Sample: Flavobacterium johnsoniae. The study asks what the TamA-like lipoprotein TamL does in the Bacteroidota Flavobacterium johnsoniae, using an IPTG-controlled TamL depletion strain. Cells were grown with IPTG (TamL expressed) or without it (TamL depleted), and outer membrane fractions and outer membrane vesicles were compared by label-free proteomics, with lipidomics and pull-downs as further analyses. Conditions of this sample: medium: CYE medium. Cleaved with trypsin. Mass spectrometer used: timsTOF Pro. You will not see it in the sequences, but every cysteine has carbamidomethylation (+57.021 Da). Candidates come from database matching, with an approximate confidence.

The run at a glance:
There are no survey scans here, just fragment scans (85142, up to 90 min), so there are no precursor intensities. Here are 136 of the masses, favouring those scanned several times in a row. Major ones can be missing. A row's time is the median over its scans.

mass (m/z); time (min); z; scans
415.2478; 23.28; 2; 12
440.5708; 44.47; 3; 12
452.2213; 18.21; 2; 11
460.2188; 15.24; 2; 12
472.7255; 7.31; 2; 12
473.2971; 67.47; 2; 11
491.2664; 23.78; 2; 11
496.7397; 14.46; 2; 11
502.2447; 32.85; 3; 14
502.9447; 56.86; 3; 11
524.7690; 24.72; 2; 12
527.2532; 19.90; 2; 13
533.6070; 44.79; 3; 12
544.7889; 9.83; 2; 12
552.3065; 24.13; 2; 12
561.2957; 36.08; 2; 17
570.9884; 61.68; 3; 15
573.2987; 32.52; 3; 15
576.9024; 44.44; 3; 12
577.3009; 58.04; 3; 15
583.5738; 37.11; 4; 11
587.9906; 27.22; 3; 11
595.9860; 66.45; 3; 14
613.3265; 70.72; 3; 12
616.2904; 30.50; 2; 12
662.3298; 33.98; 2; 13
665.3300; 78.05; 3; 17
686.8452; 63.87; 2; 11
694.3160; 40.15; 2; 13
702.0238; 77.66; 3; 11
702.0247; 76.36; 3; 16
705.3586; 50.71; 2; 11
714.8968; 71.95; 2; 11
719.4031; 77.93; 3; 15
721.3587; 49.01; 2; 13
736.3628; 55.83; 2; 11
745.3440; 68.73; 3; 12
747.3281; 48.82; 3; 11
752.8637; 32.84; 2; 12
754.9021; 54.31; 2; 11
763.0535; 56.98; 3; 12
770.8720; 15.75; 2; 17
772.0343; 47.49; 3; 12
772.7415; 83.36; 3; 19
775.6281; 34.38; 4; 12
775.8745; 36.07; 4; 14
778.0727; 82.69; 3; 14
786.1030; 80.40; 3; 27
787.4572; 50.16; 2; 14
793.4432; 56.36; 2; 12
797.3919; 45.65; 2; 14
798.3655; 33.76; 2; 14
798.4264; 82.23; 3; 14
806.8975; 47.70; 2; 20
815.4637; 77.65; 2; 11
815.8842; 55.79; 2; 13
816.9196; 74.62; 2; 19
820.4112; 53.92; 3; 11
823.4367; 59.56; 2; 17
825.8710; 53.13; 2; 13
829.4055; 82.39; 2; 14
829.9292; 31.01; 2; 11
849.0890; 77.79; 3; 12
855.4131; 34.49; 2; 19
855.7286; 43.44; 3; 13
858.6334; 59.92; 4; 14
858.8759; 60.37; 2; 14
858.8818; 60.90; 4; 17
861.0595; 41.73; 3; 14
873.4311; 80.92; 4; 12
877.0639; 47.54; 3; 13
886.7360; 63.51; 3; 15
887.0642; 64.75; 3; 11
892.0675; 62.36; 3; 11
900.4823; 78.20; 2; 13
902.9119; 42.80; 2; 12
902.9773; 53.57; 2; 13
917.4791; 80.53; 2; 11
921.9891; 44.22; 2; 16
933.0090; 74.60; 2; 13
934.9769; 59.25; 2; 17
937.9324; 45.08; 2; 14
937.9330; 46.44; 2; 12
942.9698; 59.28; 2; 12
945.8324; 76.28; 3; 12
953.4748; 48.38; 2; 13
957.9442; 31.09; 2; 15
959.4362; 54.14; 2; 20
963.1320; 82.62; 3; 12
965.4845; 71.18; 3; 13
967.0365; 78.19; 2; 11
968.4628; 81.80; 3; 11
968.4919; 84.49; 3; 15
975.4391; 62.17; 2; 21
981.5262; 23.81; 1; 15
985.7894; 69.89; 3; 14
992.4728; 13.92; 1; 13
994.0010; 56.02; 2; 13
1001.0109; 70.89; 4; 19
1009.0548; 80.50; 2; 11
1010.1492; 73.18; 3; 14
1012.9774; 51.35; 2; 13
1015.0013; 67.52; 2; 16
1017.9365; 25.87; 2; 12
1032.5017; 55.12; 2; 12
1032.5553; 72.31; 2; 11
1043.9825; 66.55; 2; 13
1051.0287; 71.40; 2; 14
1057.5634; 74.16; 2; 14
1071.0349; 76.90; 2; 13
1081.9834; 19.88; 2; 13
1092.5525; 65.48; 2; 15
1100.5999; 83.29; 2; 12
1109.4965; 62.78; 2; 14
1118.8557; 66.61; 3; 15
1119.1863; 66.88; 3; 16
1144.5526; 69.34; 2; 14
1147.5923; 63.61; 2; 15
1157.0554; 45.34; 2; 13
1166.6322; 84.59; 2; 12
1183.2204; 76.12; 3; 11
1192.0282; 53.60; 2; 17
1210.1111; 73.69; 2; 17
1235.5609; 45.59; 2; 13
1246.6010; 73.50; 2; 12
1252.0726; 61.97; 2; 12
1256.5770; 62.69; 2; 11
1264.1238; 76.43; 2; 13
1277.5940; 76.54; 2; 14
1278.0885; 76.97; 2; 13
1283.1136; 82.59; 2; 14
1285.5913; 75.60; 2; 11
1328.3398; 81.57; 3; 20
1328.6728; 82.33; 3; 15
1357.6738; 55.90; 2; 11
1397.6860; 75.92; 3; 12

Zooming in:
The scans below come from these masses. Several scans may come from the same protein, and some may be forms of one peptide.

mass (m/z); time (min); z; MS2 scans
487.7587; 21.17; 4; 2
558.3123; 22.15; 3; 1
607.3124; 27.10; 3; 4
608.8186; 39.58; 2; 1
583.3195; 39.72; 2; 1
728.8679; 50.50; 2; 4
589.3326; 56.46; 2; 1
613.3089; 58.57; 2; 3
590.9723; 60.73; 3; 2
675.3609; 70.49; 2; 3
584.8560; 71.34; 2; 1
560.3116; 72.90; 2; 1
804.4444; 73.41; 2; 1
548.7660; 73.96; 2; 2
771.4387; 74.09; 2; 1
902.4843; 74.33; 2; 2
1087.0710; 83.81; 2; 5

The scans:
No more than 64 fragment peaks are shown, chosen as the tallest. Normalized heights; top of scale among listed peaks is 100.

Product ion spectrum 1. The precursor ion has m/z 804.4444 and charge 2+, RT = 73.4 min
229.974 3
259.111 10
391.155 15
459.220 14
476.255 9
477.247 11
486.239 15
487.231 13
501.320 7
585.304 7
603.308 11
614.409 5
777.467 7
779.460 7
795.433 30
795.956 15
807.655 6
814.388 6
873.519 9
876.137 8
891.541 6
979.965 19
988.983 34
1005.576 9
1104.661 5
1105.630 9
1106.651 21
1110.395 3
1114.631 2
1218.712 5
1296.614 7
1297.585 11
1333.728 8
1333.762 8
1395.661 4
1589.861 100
First choice: QFDIVDLYITKPR
Confidence: 0.99
Could also be: none
Annotation:
  259.111 b2-NH3
  391.155 b3
  486.239 b4-H2O
  487.231 b4-NH3
  501.320 y4
  585.304 b5-H2O
  603.308 b5
  614.409 y5
  777.467 y6
  795.433 precursor-H2O 2+
  814.388 b7-NH3
  873.519 y7-NH3
  1005.576 y8
  1104.661 y9

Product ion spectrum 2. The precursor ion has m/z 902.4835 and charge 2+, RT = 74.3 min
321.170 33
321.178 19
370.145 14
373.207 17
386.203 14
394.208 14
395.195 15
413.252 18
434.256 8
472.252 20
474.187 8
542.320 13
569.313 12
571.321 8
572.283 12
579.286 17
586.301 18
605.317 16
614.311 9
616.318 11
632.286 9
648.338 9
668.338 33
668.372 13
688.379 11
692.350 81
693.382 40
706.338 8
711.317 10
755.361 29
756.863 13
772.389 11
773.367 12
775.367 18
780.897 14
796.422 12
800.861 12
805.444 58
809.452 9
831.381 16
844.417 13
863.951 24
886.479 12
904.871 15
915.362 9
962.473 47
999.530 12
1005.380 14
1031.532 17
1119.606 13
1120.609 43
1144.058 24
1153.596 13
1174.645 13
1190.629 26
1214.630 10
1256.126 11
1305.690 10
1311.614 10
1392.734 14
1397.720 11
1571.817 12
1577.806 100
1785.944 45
First choice: ILWSNASNLLSGNISSK
Confidence: 0.99
Could also be: none
Annotation:
  321.178 y3
  386.203 int ASNL
  413.252 b3
  434.256 y4
  605.317 y6
  668.338 b6-NH3
  692.350 y7
  755.361 b7-NH3
  772.389 b7
  780.897 y15-NH3 2+
  805.444 y8
  999.530 b9
  1119.606 y11
  1190.629 y12
  1577.806 y15

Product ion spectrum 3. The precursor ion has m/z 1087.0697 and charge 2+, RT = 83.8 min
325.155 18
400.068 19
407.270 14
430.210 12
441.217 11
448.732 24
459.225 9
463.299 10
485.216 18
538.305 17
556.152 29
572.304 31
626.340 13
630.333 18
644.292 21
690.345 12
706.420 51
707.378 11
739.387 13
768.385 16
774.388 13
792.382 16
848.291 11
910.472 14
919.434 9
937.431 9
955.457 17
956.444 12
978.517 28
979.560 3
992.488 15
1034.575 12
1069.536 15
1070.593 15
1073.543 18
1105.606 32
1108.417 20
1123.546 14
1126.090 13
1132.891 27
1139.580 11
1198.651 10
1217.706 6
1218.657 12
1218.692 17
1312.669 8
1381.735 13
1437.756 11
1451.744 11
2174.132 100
First choice: unassigned

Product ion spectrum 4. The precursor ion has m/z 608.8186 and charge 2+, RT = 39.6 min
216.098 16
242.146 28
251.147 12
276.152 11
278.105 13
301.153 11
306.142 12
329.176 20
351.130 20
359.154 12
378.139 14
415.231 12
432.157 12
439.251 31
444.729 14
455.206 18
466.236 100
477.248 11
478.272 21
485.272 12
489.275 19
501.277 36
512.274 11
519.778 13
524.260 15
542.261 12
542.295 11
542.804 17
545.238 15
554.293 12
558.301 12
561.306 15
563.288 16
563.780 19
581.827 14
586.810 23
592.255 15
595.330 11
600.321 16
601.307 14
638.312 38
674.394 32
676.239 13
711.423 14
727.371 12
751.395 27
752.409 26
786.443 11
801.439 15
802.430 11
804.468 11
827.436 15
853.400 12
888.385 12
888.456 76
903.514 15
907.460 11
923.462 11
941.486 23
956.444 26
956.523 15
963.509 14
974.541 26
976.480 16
First choice: TNIHLNFTEK
Confidence: 0.99
Could also be: none
Annotation:
  216.098 b2
  276.152 y2
  329.176 b3
  444.729 y7 2+
  466.236 b4
  478.272 int NIHL
  501.277 y8 2+
  558.301 y9 2+
  561.306 b5-H2O
  638.312 y5
  751.395 y6
  888.456 y7
  923.462 b8-H2O
  941.486 b8

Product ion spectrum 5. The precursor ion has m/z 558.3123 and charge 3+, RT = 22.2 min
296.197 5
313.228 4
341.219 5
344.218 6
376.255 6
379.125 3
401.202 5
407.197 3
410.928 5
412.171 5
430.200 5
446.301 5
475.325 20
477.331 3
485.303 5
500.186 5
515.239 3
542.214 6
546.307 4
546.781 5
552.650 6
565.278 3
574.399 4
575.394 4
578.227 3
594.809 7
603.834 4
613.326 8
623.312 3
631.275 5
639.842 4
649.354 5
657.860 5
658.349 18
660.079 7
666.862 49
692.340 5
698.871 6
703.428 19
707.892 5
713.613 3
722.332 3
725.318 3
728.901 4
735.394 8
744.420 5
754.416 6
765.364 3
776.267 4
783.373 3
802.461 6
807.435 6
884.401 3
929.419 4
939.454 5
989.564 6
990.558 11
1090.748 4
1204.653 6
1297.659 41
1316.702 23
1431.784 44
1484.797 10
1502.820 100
First choice: AVAVQNTNTAEVVTKK
Confidence: 0.99
Could also be: none
Annotation:
  341.219 b4
  376.255 y3
  401.202 int TAEV
  475.325 y4
  574.399 y5
  657.860 y12-H2O 2+
  658.349 y12-NH3 2+
  666.862 y12 2+
  989.564 y9
  1204.653 y11
  1431.784 y13
  1484.797 y14-H2O
  1502.820 y14

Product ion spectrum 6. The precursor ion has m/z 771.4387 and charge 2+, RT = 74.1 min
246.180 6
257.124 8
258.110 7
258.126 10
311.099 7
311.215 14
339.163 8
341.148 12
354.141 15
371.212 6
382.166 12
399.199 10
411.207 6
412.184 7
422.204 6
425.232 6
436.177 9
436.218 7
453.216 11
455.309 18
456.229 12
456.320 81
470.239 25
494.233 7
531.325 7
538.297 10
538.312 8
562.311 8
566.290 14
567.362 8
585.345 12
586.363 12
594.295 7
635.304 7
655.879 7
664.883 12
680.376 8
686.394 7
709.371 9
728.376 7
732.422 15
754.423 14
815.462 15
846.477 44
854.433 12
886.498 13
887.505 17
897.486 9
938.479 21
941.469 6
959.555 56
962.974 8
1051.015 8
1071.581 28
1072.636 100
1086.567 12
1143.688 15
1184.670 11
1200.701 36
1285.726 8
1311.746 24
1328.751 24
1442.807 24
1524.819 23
First choice: VNQGALLNFEPIVK
Confidence: 0.99
Could also be: none
Annotation:
  246.180 y2
  257.124 int QGA
  382.166 b4-NH3
  399.199 b4
  453.216 b5-NH3
  456.320 y4
  470.239 b5
  566.290 b6-NH3
  655.879 y12-H2O 2+
  664.883 y12 2+
  732.422 y6
  846.477 y7
  959.555 y8
  1072.636 y9
  1086.567 b10
  1143.688 y10
  1200.701 y11
  1311.746 y12-NH3
  1328.751 y12
  1442.807 y13

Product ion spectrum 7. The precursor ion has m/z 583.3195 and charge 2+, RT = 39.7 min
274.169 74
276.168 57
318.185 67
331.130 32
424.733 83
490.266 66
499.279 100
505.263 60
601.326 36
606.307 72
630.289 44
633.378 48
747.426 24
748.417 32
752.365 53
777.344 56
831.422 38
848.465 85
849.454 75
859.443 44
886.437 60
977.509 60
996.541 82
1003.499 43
First choice: GIFTNNFKPK
Confidence: 0.90
Could also be: none
Annotation:
  318.185 b3
  424.733 y7 2+
  630.289 b6-NH3
  633.378 y5
  747.426 y6
  777.344 b7-NH3
  831.422 y7-NH3
  848.465 y7
  977.509 y8-H2O

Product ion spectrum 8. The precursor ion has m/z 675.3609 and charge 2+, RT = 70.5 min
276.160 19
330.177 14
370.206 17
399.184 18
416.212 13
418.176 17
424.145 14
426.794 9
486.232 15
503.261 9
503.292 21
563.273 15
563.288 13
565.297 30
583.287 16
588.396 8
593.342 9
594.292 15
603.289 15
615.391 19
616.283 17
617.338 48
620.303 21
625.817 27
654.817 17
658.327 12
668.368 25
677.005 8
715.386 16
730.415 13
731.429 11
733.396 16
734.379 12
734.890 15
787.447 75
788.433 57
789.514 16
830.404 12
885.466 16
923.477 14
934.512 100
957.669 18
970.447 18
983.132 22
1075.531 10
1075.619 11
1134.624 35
First choice: TNSLFGININTR
Confidence: 0.99
Could also be: none
Annotation:
  399.184 b4-NH3
  416.212 b4
  503.292 y4
  563.288 b5
  603.289 b6-NH3
  617.338 y5
  620.303 b6
  715.386 b7-H2O
  730.415 y6
  733.396 b7
  787.447 y7
  830.404 b8-NH3
  934.512 y8
  1134.624 y10

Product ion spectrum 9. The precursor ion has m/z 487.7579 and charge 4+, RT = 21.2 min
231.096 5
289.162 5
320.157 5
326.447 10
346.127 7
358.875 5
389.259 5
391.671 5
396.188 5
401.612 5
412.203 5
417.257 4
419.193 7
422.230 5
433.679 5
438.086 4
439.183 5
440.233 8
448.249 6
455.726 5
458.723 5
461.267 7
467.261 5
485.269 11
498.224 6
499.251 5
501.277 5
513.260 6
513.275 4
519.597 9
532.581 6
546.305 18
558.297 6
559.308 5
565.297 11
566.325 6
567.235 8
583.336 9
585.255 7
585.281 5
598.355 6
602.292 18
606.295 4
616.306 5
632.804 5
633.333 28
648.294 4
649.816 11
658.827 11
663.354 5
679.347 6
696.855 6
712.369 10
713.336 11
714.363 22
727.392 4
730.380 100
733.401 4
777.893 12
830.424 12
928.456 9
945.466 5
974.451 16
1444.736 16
First choice: YLVQKEEISQPSENRK
Confidence: 0.90
Could also be: none
Annotation:
  417.257 y3
  485.269 int VQKE
  546.305 y4
  616.306 y5-NH3
  633.333 y5
  649.816 y11-H2O 2+
  658.827 y11 2+
  712.369 y6-H2O
  714.363 y12-NH3 2+
  730.380 y6
  777.893 y13-H2O 2+
  928.456 y8-NH3
  945.466 y8
  1444.736 y12

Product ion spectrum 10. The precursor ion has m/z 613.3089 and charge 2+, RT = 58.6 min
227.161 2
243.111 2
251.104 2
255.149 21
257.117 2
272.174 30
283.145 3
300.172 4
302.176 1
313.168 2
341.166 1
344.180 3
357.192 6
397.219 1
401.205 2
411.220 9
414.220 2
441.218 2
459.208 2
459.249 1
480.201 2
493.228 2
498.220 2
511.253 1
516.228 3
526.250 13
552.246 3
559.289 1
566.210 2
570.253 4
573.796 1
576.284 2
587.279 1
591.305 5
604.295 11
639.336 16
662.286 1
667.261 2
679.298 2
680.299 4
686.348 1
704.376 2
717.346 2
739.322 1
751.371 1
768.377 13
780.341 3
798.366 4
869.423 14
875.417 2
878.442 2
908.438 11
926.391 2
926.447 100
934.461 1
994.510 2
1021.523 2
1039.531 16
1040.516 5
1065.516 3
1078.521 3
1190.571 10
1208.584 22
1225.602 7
First choice: WLGTELDYTK
Confidence: 0.99
Could also be: none
Annotation:
  272.174 a2
  300.172 b2
  344.180 int TEL
  357.192 b3
  401.205 int LGTE
  411.220 y3
  459.208 int TELD
  493.228 int LDYT
  526.250 y4
  559.289 a5
  587.279 b5
  639.336 y5
  768.377 y6
  869.423 y7
  908.438 y8-H2O
  926.447 y8
  1021.523 y9-H2O
  1039.531 y9
  1225.602 precursor

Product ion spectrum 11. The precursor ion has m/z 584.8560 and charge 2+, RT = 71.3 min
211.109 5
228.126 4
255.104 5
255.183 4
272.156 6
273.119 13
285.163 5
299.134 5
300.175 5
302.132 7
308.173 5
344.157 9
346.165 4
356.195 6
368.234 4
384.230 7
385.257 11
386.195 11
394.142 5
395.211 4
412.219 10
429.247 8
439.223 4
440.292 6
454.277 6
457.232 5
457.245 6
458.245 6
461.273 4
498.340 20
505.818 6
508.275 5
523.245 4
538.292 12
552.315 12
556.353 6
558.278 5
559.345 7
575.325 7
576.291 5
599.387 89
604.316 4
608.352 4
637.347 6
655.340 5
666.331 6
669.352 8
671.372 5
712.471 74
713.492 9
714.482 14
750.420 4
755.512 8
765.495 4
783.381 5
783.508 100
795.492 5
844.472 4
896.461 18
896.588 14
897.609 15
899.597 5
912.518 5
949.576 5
First choice: GTNLALTIPLR
Confidence: 0.99
Could also be: none
Annotation:
  273.119 b3
  385.257 y3
  429.247 a5
  457.245 b5
  498.340 y4
  505.818 y9 2+
  552.315 b6-H2O
  599.387 y5
  671.372 b7
  712.471 y6
  765.495 y7-H2O
  783.508 y7
  896.588 y8

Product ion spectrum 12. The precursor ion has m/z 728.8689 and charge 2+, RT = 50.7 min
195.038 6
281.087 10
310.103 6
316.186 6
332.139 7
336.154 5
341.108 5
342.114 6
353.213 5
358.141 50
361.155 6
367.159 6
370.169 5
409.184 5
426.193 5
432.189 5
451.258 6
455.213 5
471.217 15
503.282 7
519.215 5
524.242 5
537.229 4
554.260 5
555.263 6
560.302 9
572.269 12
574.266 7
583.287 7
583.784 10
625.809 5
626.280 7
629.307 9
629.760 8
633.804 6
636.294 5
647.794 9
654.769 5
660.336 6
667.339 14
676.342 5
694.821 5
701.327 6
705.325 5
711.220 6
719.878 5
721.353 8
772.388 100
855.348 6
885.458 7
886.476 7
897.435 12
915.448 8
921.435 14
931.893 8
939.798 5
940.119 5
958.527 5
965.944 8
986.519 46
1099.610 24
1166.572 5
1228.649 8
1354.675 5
First choice: NNELTIPDGQIDK
Confidence: 0.99
Could also be: none
Annotation:
  341.108 b3-NH3
  358.141 b3
  471.217 b4
  503.282 y4
  554.260 b5-H2O
  560.302 y5
  572.269 b5
  626.280 int PDGQID
  667.339 b6-H2O
  772.388 y7
  885.458 y8
  897.435 b8
  986.519 y9
  1099.610 y10
  1228.649 y11

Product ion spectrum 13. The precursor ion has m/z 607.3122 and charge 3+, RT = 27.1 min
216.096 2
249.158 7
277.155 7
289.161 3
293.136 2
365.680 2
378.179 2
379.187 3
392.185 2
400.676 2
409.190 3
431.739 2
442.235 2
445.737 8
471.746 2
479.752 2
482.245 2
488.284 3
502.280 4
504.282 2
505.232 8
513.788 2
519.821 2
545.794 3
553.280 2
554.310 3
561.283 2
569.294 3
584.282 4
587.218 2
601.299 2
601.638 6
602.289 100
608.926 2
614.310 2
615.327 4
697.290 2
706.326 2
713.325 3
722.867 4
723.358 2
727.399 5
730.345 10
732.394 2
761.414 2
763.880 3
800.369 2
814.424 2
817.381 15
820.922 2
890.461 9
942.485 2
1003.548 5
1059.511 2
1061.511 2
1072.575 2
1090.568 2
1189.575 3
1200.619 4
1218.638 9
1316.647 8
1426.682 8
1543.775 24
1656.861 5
Compared with scan 9, this peptide measures about 128.09 Da lighter. Moved by the same mass: that scan's y3 to 289.161 (y2 here), y5 to 505.232 (y4 here), y6 to 602.289 (y5 here), y8 to 817.381 (y7 here), y12 to 1316.647 (y11 here).
First choice: YLVQKEEISQPSENR
Confidence: 0.99
Could also be: none
Annotation:
  216.096 int SQ
  249.158 a2
  277.155 b2
  289.161 y2
  293.136 y5-NH3 2+
  365.680 y6 2+
  400.676 y7-NH3 2+
  409.190 y7 2+
  445.737 b7 2+
  502.280 b8 2+
  504.282 b4
  505.232 y4
  545.794 b9 2+
  584.282 y5-H2O
  601.299 precursor-H2O 3+
  601.638 precursor-NH3 3+
  602.289 y5
  713.325 y6-NH3
  722.867 y12 2+
  730.345 y6
  761.414 b6
  763.880 y13-NH3 2+
  800.369 y7-NH3
  817.381 y7
  890.461 b7
  1003.548 b8
  1059.511 y9
  1072.575 b9-H2O
  1090.568 b9
  1200.619 b10-H2O
  1218.638 b10
  1316.647 y11
  1426.682 y12-H2O
  1543.775 y13
  1656.861 y14

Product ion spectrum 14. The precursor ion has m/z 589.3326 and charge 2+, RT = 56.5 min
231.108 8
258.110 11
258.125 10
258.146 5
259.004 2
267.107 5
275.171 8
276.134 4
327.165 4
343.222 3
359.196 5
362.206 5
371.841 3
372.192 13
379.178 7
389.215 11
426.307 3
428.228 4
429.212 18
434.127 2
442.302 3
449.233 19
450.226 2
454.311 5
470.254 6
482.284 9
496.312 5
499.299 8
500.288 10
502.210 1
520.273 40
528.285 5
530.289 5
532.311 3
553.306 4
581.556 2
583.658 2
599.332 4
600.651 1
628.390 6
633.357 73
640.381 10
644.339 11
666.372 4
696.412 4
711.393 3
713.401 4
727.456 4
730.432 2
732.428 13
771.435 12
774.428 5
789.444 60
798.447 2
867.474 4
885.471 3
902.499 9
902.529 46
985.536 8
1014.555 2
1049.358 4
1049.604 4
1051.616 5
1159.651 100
First choice: QFLGVLASSQK
Confidence: 0.99
Could also be: none
Annotation:
  258.125 b2-H2O
  258.146 y2-NH3
  275.171 y2
  276.134 b2
  362.206 y3
  372.192 b3-NH3
  389.215 b3
  428.228 b4-H2O
  429.212 b4-NH3
  449.233 y4
  520.273 y5
  528.285 b5-NH3
  633.357 y6
  640.381 b6-H2O
  732.428 y7
  771.435 y8-H2O
  789.444 y8
  798.447 b8-H2O
  885.471 b9-H2O
  902.529 y9
  1049.604 y10

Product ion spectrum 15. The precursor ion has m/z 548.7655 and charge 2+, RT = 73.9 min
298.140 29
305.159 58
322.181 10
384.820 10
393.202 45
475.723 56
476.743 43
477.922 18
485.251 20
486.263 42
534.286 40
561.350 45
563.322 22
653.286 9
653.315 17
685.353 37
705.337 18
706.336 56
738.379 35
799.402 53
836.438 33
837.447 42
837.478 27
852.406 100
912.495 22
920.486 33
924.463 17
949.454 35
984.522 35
First choice: FPFGYYFR
Confidence: 0.99
Could also be: none
Annotation:
  305.159 y2-NH3
  485.251 y3
  705.337 y5
  852.406 y6
  949.454 y7

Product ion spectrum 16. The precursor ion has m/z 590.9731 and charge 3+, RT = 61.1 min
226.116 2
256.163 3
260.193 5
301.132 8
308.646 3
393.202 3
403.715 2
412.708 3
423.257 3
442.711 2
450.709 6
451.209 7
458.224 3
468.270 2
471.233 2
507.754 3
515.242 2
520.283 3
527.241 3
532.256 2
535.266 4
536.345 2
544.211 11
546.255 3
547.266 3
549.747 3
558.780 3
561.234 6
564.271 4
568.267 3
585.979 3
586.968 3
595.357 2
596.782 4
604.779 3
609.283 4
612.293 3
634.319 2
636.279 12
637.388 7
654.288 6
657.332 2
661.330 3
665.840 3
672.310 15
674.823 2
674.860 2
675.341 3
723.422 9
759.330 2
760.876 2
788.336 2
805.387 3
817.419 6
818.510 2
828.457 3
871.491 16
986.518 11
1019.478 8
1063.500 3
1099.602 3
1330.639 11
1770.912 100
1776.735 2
First choice: HYENKLDFSTLYIK
Confidence: 0.99
Could also be: none
Annotation:
  260.193 y2
  301.132 b2
  393.202 b6 2+
  423.257 y3
  450.709 b7 2+
  451.209 b7 2+ M+1
  515.242 b8-H2O 2+
  536.345 y4
  544.211 b4
  609.283 b10-H2O 2+
  637.388 y5
  654.288 b5-H2O
  672.310 b5
  674.823 b11 2+
  817.419 y13 2+
  871.491 y7
  986.518 y8
  1099.602 y9
  1330.639 b11-H2O

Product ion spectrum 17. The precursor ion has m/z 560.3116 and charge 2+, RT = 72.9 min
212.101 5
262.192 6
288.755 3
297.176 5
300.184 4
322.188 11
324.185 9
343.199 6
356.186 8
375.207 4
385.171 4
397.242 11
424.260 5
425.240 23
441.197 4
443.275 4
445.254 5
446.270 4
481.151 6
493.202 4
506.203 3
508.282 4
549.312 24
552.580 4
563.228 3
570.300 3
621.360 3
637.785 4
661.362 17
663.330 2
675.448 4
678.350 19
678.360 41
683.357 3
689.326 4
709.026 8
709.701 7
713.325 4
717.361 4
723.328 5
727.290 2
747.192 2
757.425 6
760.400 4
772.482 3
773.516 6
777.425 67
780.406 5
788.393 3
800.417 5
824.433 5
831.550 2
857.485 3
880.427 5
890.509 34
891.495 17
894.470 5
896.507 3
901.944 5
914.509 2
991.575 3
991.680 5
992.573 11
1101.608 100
First choice: QTIVENLFR
Confidence: 0.99
Could also be: none
Annotation:
  212.101 b2-H2O
  322.188 y2
  343.199 b3
  424.260 b4-H2O
  425.240 b4-NH3
  549.312 y4
  678.360 y5
  760.400 y6-NH3
  777.425 y6
  890.509 y7
  991.575 y8

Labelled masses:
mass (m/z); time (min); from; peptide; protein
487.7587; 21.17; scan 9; YLVQKEEISQPSENRK; Hypothetical lipoprotein (A5FL25)
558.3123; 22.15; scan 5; AVAVQNTNTAEVVTKK; Hypothetical lipoprotein (A5FL25)
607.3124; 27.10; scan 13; YLVQKEEISQPSENR; Hypothetical lipoprotein (A5FL25)
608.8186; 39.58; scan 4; TNIHLNFTEK; Hypothetical lipoprotein (A5FK97)
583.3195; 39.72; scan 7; GIFTNNFKPK; Hypothetical lipoprotein (A5FK97)
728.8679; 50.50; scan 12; NNELTIPDGQIDK; Hypothetical lipoprotein (A5FK97)
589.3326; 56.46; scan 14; QFLGVLASSQK; Hypothetical lipoprotein (A5FK97)
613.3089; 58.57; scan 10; WLGTELDYTK; Hypothetical lipoprotein (A5FL25)
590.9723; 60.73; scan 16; HYENKLDFSTLYIK; Hypothetical lipoprotein (A5FL25)
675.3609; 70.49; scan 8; TNSLFGININTR; Hypothetical lipoprotein (A5FK97)
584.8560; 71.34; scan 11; GTNLALTIPLR; Hypothetical lipoprotein (A5FK97)
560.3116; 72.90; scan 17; QTIVENLFR; Hypothetical lipoprotein (A5FL25)
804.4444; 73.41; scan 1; QFDIVDLYITKPR; Hypothetical lipoprotein (A5FK97)
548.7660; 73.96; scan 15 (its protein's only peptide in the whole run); FPFGYYFR; Acyltransferase (A0A1J7BQX4) (rests on one peptide)
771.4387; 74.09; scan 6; VNQGALLNFEPIVK; Hypothetical lipoprotein (A5FK97)
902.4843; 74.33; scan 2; ILWSNASNLLSGNISSK; Hypothetical lipoprotein (A5FK97)
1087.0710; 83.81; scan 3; not assigned; -

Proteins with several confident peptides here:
- Scans 1, 2, 4, 6, 7, 8, 11, 12 and 14: 9 peptides of Hypothetical lipoprotein (Fjoh_1342, A5FK97). These scans cover residues 278-306, 342-354, 359-368, 443-455, 479-488, 539-549, 698-711 and 766-776 of its 820 residues.
- Scans 5, 9, 10, 13, 16 and 17: 6 peptides of Hypothetical lipoprotein (Fjoh_1066, A5FL25). These scans cover residues 21-36, 44-57, 125-134, 154-162 and 182-197 of its 259 residues.